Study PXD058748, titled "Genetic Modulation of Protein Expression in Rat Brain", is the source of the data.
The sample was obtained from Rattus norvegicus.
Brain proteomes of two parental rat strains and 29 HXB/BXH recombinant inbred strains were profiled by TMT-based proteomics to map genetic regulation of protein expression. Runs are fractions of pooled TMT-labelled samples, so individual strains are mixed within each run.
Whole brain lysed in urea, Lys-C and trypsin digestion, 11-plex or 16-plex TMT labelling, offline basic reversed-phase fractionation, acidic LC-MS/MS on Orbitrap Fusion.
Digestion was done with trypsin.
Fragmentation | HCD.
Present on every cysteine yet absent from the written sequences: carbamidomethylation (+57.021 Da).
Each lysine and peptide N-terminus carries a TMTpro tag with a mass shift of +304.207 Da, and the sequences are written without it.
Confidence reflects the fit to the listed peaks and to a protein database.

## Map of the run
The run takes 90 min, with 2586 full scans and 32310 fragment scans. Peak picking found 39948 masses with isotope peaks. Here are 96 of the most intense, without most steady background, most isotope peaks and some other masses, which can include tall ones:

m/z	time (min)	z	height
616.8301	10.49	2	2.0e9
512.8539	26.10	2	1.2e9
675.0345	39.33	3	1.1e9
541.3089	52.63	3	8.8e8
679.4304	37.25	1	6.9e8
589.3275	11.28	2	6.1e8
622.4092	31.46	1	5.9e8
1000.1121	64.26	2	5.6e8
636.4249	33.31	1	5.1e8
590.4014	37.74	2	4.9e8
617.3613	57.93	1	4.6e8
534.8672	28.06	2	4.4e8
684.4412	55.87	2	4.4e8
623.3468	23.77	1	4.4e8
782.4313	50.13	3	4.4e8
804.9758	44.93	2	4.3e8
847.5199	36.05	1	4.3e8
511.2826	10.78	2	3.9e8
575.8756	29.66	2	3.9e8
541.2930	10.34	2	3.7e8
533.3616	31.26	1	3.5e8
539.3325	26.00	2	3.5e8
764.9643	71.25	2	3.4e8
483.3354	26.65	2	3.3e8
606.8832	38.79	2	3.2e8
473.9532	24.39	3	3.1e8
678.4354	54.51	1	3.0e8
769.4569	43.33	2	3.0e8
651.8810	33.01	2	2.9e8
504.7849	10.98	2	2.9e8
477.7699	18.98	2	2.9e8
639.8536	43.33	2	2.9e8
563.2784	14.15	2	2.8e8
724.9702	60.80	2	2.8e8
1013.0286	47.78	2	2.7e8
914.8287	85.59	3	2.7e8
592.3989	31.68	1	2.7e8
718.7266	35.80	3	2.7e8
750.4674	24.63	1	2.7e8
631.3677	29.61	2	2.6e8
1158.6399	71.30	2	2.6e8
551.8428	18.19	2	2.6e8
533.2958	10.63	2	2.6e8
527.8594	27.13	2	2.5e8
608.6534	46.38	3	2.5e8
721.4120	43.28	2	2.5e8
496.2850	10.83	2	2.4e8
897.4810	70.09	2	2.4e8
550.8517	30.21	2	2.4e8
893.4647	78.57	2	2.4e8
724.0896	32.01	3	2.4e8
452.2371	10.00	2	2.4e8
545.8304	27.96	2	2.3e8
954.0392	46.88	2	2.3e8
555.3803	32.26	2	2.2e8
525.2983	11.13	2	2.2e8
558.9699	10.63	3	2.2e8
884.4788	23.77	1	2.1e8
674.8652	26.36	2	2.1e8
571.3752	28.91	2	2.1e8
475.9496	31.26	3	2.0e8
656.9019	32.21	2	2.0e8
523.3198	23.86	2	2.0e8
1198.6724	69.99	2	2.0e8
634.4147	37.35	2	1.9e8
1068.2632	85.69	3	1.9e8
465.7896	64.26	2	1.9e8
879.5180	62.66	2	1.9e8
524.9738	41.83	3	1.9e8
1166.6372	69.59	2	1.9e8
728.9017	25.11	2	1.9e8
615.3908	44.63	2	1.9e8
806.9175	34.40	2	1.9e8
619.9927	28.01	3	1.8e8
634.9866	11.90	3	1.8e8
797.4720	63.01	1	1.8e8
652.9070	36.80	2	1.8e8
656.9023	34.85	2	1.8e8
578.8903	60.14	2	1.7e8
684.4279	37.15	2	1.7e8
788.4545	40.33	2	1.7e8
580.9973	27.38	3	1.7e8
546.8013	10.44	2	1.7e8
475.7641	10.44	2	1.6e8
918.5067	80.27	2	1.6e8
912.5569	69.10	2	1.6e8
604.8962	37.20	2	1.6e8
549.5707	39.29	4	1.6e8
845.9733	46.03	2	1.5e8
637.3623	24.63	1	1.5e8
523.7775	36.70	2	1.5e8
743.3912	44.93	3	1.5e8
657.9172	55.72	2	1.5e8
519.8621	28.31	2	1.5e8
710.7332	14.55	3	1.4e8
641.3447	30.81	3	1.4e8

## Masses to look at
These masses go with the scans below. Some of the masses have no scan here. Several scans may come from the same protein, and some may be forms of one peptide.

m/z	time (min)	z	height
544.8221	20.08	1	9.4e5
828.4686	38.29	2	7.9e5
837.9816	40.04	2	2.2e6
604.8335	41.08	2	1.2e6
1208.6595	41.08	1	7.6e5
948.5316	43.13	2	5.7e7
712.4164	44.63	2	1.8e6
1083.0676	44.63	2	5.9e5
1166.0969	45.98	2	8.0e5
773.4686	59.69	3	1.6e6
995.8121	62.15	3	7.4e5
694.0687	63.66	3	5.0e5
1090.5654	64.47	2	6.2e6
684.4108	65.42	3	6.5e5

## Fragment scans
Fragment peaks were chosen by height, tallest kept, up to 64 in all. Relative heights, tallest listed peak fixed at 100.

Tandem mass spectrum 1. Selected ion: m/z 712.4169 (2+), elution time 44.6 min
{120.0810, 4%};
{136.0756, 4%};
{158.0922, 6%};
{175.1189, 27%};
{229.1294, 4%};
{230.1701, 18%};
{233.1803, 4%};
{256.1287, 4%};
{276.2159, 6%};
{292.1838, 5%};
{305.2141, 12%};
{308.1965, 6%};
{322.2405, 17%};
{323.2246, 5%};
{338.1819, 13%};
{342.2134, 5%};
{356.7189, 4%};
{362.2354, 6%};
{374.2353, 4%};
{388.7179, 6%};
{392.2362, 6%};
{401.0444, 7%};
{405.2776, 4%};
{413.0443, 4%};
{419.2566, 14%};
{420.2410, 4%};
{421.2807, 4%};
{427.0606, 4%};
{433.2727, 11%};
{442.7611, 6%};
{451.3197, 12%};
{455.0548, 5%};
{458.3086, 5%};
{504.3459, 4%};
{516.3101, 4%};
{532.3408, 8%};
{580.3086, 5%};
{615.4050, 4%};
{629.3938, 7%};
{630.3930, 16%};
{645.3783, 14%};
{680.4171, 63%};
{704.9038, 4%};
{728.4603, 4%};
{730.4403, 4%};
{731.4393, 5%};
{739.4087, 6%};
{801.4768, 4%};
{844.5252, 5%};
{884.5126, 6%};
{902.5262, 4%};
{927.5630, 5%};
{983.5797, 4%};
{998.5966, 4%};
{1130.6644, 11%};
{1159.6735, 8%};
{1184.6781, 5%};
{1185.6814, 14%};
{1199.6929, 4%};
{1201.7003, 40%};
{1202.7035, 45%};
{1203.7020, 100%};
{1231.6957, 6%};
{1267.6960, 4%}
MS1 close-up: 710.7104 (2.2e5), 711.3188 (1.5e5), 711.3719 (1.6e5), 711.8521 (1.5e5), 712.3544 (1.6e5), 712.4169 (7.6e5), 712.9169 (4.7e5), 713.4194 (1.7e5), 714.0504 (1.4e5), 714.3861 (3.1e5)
Explained peaks:
680.42,parent-CH4SO(2+)
175.12,y(1)
630.39,y(6)
305.21,cleaved tag
433.27,b(2)
629.39,b(4)-CH4SO
362.24,b(1)
1231.70,b(10)-H2O
158.09,y(1)-NH3
927.56,y(9)-CH4SO
458.31,y(4)
844.53,y(8)
731.44,y(7)
580.31,b(3)
342.21,y(3)-NH3
229.13,y(2)-NH3
730.44,b(5)-CH4SO
998.60,y(10)-CH4SO
516.31,b(3)-CH4SO
801.48,b(6)-CH4SO
405.28,a(2)
902.53,b(7)-CH4SO
Top hit: GAM[+15.9949]LTATVLAR
Confidence: 99%

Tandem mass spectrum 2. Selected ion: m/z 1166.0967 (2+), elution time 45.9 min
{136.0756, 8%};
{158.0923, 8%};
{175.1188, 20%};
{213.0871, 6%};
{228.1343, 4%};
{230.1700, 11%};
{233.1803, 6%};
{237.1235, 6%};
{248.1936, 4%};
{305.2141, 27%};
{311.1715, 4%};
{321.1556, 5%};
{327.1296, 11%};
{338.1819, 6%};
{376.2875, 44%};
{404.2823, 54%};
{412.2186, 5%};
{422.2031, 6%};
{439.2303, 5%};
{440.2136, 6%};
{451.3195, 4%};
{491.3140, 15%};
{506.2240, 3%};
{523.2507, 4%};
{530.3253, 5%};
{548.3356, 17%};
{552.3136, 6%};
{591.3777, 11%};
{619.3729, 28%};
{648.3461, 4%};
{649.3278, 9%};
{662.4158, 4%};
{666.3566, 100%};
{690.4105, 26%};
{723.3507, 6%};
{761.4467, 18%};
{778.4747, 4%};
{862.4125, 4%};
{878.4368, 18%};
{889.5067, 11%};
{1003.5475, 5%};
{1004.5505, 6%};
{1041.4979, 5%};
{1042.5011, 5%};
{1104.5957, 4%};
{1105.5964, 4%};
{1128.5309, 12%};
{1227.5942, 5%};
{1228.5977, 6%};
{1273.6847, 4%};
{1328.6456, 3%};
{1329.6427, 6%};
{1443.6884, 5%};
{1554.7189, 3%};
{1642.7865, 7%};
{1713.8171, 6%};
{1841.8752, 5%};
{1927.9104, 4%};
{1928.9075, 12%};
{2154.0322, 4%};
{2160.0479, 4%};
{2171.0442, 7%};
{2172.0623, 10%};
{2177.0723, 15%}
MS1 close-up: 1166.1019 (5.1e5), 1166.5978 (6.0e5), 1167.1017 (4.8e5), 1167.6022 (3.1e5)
Explained peaks:
666.36,y(5)
404.28,b(1)
376.29,a(1)
619.37,b(4)
305.21,cleaved tag
690.41,b(5)
175.12,y(1)
761.45,b(6)
878.44,y(7)
548.34,b(3)
491.31,b(2)
1128.53,y(9)
591.38,a(4)
327.13,internal PDN
889.51,b(7)
649.33,y(5)-NH3
136.08,immonium Y
158.09,y(1)-NH3
552.31,y(4)
422.20,y(3)-NH3
1228.60,y(10) 13C
1004.55,b(8) 13C
213.09,internal PD
440.21,internal PDNL
338.18,y(2)
1227.59,y(10)
1042.50,y(8) 13C
321.16,y(2)-NH3
1041.50,y(8)
439.23,y(3)
530.33,b(3)-H2O
1003.55,b(8)
1105.60,b(9) 13C
662.42,a(5)
1927.91,y(18)
228.13,internal NL
648.35,y(5)-H2O
1104.60,b(9)
1328.65,y(11)
Top hit: VSGAAAQNTVSYPDNLTYR
Confidence: 99%

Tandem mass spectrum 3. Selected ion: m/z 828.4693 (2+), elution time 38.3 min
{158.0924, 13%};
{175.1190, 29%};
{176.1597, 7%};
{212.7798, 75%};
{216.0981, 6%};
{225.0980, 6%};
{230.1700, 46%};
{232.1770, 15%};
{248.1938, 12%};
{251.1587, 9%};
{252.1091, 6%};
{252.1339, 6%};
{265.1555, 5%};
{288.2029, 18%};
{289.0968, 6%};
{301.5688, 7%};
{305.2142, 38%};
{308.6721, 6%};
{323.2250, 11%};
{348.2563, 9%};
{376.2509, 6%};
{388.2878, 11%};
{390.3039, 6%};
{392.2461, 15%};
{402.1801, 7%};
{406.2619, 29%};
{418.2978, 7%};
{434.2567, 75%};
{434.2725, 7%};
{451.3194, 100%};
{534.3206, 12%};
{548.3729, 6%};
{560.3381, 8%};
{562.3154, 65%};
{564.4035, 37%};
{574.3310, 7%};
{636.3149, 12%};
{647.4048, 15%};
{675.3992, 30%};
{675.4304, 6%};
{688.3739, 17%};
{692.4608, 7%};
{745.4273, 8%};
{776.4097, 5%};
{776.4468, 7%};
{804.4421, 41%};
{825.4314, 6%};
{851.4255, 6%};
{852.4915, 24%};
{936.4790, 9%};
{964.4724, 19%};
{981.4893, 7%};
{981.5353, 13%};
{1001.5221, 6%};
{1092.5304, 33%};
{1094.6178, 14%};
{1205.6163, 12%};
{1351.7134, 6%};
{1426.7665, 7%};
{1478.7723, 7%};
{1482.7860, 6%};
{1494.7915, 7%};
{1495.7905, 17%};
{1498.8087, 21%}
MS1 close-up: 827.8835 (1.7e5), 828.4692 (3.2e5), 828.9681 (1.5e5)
Explained peaks:
451.32,y(1)
434.26,b(1)
562.32,b(2)
804.44,b(4)
305.21,cleaved tag
564.40,y(2)
1092.53,b(6)
675.40,b(3)
406.26,a(1)
852.49,y(4)
964.47,b(5)
647.40,a(3)
1094.62,y(6)
981.54,y(5)
1205.62,b(7)
534.32,a(2)
936.48,a(5)
692.46,y(3)
776.45,a(4)
402.18,internal CQL
675.43,y(3)-NH3
289.10,internal CQ
Top hit: EQLECQLK
Confidence: 99%

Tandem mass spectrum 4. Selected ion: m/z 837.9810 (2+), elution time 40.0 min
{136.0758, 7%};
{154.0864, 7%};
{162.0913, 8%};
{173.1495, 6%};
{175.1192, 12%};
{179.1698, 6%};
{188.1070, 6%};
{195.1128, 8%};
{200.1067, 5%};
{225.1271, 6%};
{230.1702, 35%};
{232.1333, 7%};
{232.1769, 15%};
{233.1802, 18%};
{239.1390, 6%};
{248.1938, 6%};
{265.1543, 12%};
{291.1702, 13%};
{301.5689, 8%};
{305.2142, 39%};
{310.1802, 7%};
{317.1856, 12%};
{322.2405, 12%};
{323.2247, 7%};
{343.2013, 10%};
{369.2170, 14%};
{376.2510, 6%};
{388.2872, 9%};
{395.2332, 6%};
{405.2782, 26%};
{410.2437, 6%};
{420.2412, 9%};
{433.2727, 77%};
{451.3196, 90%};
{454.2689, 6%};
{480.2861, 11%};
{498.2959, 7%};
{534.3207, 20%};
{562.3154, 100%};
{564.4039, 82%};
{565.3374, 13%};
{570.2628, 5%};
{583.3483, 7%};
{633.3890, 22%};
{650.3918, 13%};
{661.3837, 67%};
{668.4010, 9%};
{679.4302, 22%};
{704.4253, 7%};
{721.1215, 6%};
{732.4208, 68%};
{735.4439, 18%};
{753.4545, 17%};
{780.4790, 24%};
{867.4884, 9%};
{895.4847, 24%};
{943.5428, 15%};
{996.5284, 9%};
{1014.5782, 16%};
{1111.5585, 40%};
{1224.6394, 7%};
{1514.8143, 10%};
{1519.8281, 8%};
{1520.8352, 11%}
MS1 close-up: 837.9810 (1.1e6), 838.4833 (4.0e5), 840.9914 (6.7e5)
Explained peaks:
562.32,b(3)
451.32,y(1)
564.40,y(2)
433.27,b(2)
732.42,b(5)
1111.56,b(8)
305.21,cleaved tag
405.28,a(2)
780.48,y(4)
895.48,b(6)
534.32,a(3)
943.54,y(5)
867.49,a(6)
136.08,immonium Y
1224.64,b(9)
704.43,a(5)
Top hit: GAELGYESLK
Confidence: 95%

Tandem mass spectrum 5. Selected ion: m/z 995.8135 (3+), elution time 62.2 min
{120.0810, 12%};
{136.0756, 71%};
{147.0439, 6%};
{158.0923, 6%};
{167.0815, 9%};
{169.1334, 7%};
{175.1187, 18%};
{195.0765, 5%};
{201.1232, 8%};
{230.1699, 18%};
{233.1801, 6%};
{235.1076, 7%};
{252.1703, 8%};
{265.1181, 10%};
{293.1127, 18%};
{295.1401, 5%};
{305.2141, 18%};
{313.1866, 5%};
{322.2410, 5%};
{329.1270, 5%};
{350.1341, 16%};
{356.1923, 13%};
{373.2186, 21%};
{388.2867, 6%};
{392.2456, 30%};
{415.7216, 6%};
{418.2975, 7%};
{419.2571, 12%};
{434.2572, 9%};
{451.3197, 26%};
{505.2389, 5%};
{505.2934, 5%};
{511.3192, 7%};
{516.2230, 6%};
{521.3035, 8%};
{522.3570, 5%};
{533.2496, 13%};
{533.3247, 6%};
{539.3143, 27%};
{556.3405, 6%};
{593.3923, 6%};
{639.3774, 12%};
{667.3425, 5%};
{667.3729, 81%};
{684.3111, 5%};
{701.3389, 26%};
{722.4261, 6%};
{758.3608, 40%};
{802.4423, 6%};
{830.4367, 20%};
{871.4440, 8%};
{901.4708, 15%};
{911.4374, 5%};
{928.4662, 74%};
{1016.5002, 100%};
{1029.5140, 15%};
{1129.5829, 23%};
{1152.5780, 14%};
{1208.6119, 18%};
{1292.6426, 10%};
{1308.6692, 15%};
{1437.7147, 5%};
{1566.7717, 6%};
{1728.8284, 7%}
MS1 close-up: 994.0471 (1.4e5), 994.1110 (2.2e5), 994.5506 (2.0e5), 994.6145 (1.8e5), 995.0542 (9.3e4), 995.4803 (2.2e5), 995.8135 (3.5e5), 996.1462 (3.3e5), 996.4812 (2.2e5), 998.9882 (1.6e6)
Explained peaks:
1016.50,b(6)
667.37,b(3)
928.47,y(9)
136.08,immonium Y
758.36,y(7)
392.25,b(1)
539.31,b(2)
701.34,y(6)
1129.58,b(7)
373.22,y(3)
830.44,b(4)
293.11,internal YE
305.21,cleaved tag
175.12,y(1)
350.13,internal YAD
901.47,b(5)
1029.51,y(10)
356.19,y(3)-NH3
533.25,y(4)
639.38,a(3)
120.08,immonium F
1292.64,b(8)
265.12,internal YE-CO
521.30,b(2)-H2O
871.44,y(8)
235.11,internal YA
511.32,a(2)
516.22,y(4)-NH3
802.44,a(4)
158.09,y(1)-NH3
911.44,y(9)-NH3
329.13,internal PAC
684.31,y(6)-NH3
Top hit: SFQYADIYEQM[+15.9949]M[+15.9949]LTGLGPACPTR
Confidence: 99%

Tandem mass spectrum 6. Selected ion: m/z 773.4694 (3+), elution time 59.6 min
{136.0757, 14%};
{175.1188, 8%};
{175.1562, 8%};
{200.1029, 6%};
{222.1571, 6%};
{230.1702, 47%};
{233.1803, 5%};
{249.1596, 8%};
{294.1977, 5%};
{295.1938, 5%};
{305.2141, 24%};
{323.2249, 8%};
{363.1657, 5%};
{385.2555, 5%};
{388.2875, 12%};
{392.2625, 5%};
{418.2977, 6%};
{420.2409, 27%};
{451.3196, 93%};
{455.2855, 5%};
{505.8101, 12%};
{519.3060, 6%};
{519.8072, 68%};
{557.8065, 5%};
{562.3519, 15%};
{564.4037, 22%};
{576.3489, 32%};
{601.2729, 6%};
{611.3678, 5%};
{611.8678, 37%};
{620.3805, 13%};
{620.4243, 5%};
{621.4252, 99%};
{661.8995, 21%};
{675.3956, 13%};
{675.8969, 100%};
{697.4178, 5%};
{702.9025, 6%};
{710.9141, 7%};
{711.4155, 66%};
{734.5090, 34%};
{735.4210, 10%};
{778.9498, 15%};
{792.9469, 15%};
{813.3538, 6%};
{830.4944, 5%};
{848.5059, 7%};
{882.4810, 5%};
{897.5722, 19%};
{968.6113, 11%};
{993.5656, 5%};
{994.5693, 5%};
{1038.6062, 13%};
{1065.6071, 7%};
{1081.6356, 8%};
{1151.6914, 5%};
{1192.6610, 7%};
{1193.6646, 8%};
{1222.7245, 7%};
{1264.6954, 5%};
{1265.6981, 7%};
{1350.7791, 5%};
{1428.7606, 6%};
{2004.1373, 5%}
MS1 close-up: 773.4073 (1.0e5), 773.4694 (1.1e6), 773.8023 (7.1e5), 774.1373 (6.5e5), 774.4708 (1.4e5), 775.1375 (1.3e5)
Explained peaks:
675.90,b(7)(2+)
621.43,y(3)
451.32,y(1)
519.81,b(4)(2+)
711.42,b(8)(2+)
611.87,b(6)(2+)
734.51,y(4)
576.35,b(5)(2+)
420.24,b(1)
305.21,cleaved tag
564.40,y(2)
897.57,y(5)
792.95,b(9)(2+)
136.08,immonium Y
1038.61,b(4)
968.61,y(6)
1222.72,b(6)
200.10,internal AQ
702.90,b(8)-NH3(2+)
1151.69,b(5)
1350.78,b(7)
363.17,internal QAY
455.29,b(3)(2+)
Top hit: DKGEIAQAYIGLK
Confidence: 99%

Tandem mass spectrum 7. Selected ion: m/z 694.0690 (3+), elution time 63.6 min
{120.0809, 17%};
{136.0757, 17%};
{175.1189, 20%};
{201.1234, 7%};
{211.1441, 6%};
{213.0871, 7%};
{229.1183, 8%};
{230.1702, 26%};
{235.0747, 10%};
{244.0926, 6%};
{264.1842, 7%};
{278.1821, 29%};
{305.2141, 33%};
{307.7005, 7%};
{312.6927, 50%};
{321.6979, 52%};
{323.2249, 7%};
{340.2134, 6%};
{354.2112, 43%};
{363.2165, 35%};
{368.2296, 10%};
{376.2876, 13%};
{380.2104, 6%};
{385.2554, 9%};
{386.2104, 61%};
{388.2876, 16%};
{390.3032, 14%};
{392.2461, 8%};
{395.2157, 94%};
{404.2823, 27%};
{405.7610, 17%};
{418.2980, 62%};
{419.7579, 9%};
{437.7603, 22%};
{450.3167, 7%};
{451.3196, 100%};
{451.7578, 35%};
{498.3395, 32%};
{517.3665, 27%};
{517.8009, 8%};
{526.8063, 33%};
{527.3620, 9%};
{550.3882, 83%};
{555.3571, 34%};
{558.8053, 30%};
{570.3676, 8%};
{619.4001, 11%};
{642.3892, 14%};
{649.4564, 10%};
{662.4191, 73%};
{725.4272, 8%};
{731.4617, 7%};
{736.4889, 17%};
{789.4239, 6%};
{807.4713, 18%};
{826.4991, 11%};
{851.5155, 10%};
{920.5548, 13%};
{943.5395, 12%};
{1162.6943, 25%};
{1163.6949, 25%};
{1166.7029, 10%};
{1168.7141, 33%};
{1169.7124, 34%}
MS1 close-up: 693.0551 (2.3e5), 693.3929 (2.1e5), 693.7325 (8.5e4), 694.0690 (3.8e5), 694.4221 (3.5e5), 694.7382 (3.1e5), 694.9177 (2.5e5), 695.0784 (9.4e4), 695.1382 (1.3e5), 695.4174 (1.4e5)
Explained peaks:
451.32,y(1)
395.22,b(4)(2+)
550.39,y(2)
418.30,b(1)
386.21,b(4)-H2O(2+)
321.70,b(3)(2+)
312.69,b(3)-H2O(2+)
451.76,b(5)(2+)
555.36,b(2)
305.21,cleaved tag
558.81,b(7)(2+)
278.18,b(2)(2+)
736.49,y(4)
642.39,b(3)
390.30,a(1)
649.46,y(3)
851.52,y(5)
235.07,internal SM[+15.9949]
527.36,a(2)
725.43,b(4)-CH4SO
229.12,internal DL
201.12,internal DL-CO
789.42,b(4)
Top hit: LHSM[+15.9949]IVDLDSVVK
Confidence: 99%

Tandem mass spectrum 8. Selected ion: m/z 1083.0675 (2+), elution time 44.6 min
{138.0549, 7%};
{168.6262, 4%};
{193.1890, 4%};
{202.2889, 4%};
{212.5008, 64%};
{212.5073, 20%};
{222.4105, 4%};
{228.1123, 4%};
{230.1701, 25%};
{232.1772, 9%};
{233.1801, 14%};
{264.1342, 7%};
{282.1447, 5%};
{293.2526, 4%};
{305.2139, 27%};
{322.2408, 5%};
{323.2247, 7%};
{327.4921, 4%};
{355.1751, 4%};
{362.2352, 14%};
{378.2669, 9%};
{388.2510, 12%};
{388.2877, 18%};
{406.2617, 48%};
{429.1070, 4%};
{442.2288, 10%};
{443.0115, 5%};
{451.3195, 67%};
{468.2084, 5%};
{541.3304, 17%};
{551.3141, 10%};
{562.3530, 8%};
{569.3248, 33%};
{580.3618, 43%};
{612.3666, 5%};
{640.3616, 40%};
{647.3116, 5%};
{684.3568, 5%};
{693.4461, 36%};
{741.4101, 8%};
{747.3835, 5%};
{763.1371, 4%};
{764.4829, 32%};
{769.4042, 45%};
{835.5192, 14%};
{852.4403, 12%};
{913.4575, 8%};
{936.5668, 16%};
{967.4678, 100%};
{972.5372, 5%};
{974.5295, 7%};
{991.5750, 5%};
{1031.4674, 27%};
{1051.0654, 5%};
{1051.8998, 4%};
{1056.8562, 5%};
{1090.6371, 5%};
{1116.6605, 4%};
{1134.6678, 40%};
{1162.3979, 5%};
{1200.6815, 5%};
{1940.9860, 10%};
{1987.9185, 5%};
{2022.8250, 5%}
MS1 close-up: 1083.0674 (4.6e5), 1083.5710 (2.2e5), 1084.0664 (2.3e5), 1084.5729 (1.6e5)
Explained peaks:
967.47,b(6)-CH4SO
451.32,y(1)
406.26,b(1)
769.40,b(4)
580.36,y(2)
640.36,b(3)
1134.67,y(8)
693.45,y(3)
569.32,b(2)
764.48,y(4)
1031.47,b(6)
305.21,cleaved tag
541.33,a(2)
936.57,y(6)
835.52,y(5)
852.44,b(5)-CH4SO
442.23,internal PTTAA
551.31,b(2)-H2O
378.27,a(1)
741.41,a(4)
562.35,y(2)-H2O
612.37,a(3)
1051.07,parent-CH4SO(2+)
1116.66,y(8)-H2O
Top hit: TYAEM[+15.9949]DPTTAALEK
Confidence: 99%

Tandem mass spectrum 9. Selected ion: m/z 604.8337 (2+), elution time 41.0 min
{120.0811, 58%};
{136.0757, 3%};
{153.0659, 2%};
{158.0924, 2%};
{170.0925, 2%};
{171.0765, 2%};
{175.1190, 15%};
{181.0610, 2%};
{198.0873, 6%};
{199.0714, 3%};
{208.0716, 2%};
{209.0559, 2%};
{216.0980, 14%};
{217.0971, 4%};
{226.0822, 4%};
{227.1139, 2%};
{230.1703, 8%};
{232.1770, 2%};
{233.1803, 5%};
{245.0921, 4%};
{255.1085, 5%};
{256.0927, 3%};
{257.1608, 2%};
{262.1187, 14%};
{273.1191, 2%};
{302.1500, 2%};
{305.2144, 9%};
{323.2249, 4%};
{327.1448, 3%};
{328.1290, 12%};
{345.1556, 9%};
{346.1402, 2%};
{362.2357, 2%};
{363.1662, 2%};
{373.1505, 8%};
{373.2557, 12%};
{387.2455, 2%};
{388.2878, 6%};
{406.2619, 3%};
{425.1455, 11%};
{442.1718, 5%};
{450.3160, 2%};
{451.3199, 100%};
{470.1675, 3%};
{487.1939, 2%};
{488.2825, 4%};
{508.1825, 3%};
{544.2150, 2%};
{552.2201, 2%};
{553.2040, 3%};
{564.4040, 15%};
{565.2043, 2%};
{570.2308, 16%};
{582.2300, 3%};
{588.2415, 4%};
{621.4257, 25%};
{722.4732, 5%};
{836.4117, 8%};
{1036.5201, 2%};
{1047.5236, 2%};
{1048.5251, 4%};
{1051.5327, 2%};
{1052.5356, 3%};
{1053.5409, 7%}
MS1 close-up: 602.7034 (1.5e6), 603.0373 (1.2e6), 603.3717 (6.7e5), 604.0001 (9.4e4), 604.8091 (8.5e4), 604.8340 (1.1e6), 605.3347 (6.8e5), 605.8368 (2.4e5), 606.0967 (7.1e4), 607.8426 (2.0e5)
Explained peaks:
175.12,y(1)
373.26,y(3)
305.21,cleaved tag
836.41,b(4)
488.28,y(4)
406.26,b(1)
158.09,y(1)-NH3
257.16,y(2)-NH3
Top hit: TWEDVVR
Confidence: 90%

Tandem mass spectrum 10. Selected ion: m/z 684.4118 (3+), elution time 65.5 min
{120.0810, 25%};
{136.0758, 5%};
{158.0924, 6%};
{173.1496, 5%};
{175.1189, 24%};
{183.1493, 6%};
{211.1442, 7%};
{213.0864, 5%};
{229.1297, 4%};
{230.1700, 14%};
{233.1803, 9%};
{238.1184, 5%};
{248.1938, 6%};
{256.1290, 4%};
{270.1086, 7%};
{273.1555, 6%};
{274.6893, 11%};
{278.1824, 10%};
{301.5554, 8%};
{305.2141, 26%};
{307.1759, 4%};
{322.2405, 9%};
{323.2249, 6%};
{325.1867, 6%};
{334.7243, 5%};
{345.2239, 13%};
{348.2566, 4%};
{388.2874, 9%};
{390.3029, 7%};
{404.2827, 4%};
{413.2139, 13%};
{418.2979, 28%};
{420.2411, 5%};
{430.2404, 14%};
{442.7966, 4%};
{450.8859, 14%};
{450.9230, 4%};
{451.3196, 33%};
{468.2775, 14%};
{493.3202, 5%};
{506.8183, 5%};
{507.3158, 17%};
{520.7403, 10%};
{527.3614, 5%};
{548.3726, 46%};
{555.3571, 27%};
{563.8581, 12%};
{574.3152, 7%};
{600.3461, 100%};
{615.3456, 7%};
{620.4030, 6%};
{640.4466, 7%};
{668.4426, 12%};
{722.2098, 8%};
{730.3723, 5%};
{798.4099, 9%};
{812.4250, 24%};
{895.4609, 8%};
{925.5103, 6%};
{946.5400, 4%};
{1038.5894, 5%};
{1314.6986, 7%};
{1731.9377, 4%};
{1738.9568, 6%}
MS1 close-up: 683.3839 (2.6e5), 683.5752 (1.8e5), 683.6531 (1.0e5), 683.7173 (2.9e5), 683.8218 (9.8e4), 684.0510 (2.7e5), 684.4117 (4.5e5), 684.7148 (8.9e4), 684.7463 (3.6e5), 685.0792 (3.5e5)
Explained peaks:
600.35,y(6)
305.21,cleaved tag
120.08,immonium F
175.12,y(1)
812.43,y(8)
507.32,b(3)(2+)
430.24,y(4)
413.21,y(4)-NH3
563.86,b(4)(2+)
1314.70,y(12)
270.11,internal PDG
158.09,y(1)-NH3
925.51,y(9)
620.40,b(5)(2+)
1038.59,y(10)
238.12,internal PSA-H2O
256.13,internal PSA
229.13,y(2)-NH3
442.80,b(2)(2+)
Top hit: KFEILPDGLPSAR
Confidence: 99%

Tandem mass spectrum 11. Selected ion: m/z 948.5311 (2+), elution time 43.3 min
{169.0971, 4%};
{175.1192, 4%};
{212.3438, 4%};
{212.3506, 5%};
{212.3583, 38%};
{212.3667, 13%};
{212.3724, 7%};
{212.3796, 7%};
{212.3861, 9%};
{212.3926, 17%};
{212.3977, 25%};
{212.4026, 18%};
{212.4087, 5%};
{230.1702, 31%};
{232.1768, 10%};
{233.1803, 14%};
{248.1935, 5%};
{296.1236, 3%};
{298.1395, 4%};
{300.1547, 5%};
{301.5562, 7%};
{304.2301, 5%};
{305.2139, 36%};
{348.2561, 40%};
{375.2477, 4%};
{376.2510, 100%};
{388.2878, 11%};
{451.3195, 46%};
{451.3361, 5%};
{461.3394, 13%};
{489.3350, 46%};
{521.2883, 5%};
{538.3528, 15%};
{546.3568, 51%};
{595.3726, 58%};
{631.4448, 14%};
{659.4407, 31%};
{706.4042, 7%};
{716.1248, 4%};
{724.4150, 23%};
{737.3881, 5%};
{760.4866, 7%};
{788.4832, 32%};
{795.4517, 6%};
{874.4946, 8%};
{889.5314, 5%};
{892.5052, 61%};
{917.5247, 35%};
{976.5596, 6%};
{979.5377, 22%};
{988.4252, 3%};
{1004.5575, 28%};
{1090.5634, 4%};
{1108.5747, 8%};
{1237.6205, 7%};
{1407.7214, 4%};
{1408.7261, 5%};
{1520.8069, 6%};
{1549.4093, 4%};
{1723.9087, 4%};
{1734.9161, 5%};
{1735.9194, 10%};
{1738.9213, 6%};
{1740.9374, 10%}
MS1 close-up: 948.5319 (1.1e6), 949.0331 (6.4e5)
Explained peaks:
376.25,b(1)
892.51,y(6)
595.37,y(3)
546.36,b(3)
451.32,y(1)
489.34,b(2)
348.26,a(1)
305.21,cleaved tag
917.52,b(6)
788.48,b(5)
659.44,b(4)
1004.56,b(7)
724.42,y(4)
979.54,y(7)
538.35,y(2)
631.44,a(4)
461.34,a(2)
1108.57,y(8)
874.49,y(6)-H2O
1237.62,y(9)
706.40,y(4)-H2O
760.49,a(5)
795.45,y(5)
976.56,a(7)
1520.81,y(12)
300.15,internal GLE
1408.73,y(11) 13C
889.53,a(6)
1407.72,y(11)
298.14,internal PAE
1090.56,y(8)-H2O
169.10,internal PA
Top hit: ALGLEESPAEGSK
Confidence: 99%

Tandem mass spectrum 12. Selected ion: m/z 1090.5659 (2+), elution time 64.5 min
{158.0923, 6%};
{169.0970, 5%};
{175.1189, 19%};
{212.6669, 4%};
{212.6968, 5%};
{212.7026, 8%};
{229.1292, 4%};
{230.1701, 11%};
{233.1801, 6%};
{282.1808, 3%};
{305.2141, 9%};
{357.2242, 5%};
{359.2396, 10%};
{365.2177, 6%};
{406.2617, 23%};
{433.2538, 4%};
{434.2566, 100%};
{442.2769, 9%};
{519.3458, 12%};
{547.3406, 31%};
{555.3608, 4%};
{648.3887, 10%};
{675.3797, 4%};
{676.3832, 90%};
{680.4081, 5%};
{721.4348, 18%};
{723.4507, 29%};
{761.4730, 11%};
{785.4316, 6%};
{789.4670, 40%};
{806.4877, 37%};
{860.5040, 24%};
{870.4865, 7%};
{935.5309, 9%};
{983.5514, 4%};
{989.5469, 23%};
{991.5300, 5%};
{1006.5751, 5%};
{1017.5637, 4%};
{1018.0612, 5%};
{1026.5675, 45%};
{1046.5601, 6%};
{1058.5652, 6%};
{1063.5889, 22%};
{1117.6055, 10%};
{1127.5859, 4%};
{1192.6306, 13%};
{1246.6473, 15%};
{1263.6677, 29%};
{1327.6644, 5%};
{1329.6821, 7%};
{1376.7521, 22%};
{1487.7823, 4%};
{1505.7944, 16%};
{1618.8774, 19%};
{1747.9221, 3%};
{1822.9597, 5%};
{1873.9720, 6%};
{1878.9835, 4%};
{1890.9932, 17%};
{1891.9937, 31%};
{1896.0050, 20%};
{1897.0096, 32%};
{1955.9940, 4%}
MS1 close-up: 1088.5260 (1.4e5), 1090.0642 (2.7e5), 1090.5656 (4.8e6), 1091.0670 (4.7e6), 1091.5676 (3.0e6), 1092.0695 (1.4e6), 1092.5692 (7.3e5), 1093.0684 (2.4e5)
Explained peaks:
434.26,b(1)
676.38,b(3)
789.47,b(4)
547.34,b(2)
723.45,y(7)-CH4SO
860.50,b(5)
406.26,a(1)
989.55,b(6)
175.12,y(1)
1246.65,b(8)
519.35,a(2)
761.47,a(4)
648.39,a(3)
359.24,y(3)
1117.61,b(7)
305.21,cleaved tag
442.28,y(4)-CH4SO
870.49,y(8)-CH4SO
1329.68,b(9)-CH4SO
158.09,y(1)-NH3
1058.57,parent-CH4SO(2+)
1327.66,y(12)-CH4SO
169.10,internal PA
555.36,y(5)-CH4SO
1127.59,y(10)-CH4SO
282.18,internal PAL
Top hit: EIEIAEQEM[+15.9949]PALM[+15.9949]ALR
Confidence: 99%

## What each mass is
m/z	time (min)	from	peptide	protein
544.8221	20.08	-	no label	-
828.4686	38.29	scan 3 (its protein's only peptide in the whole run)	EQLECQLK	Tax1bp1 (rests on one peptide)
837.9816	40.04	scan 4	GAELGYESLK	Myo5a
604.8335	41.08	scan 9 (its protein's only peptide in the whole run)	TWEDVVR	Pnma8a (rests on one peptide)
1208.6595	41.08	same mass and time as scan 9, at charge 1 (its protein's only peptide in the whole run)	TWEDVVR	Pnma8a (rests on one peptide)
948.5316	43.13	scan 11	ALGLEESPAEGSK	Map1a
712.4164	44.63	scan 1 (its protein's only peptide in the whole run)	GAM[+15.9949]LTATVLAR	Icam5 (rests on one peptide)
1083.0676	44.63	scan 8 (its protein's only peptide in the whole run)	TYAEM[+15.9949]DPTTAALEK	Kat8 (rests on one peptide)
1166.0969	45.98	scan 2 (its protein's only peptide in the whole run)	VSGAAAQNTVSYPDNLTYR	Dgat1 (rests on one peptide)
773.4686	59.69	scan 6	DKGEIAQAYIGLK	Myo5a
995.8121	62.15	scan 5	SFQYADIYEQM[+15.9949]M[+15.9949]LTGLGPACPTR	Map1a
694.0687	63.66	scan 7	LHSM[+15.9949]IVDLDSVVK	Immt
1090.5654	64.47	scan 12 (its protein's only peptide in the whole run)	EIEIAEQEM[+15.9949]PALM[+15.9949]ALR	Ahcyl2 (rests on one peptide)
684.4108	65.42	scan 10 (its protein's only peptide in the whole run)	KFEILPDGLPSAR	Frmd6 (rests on one peptide)

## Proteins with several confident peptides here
- Scans 4 and 6: 2 peptides of Unconventional myosin-Va (Myo5a, Q9QYF3). These scans cover residues 1198-1207 and 1304-1316 of its 1828 residues.
- Scans 5 and 11: 2 peptides of Microtubule-associated protein 1A (Map1a, P34926). These scans cover residues 1588-1600 and 1930-1952 of its 2774 residues.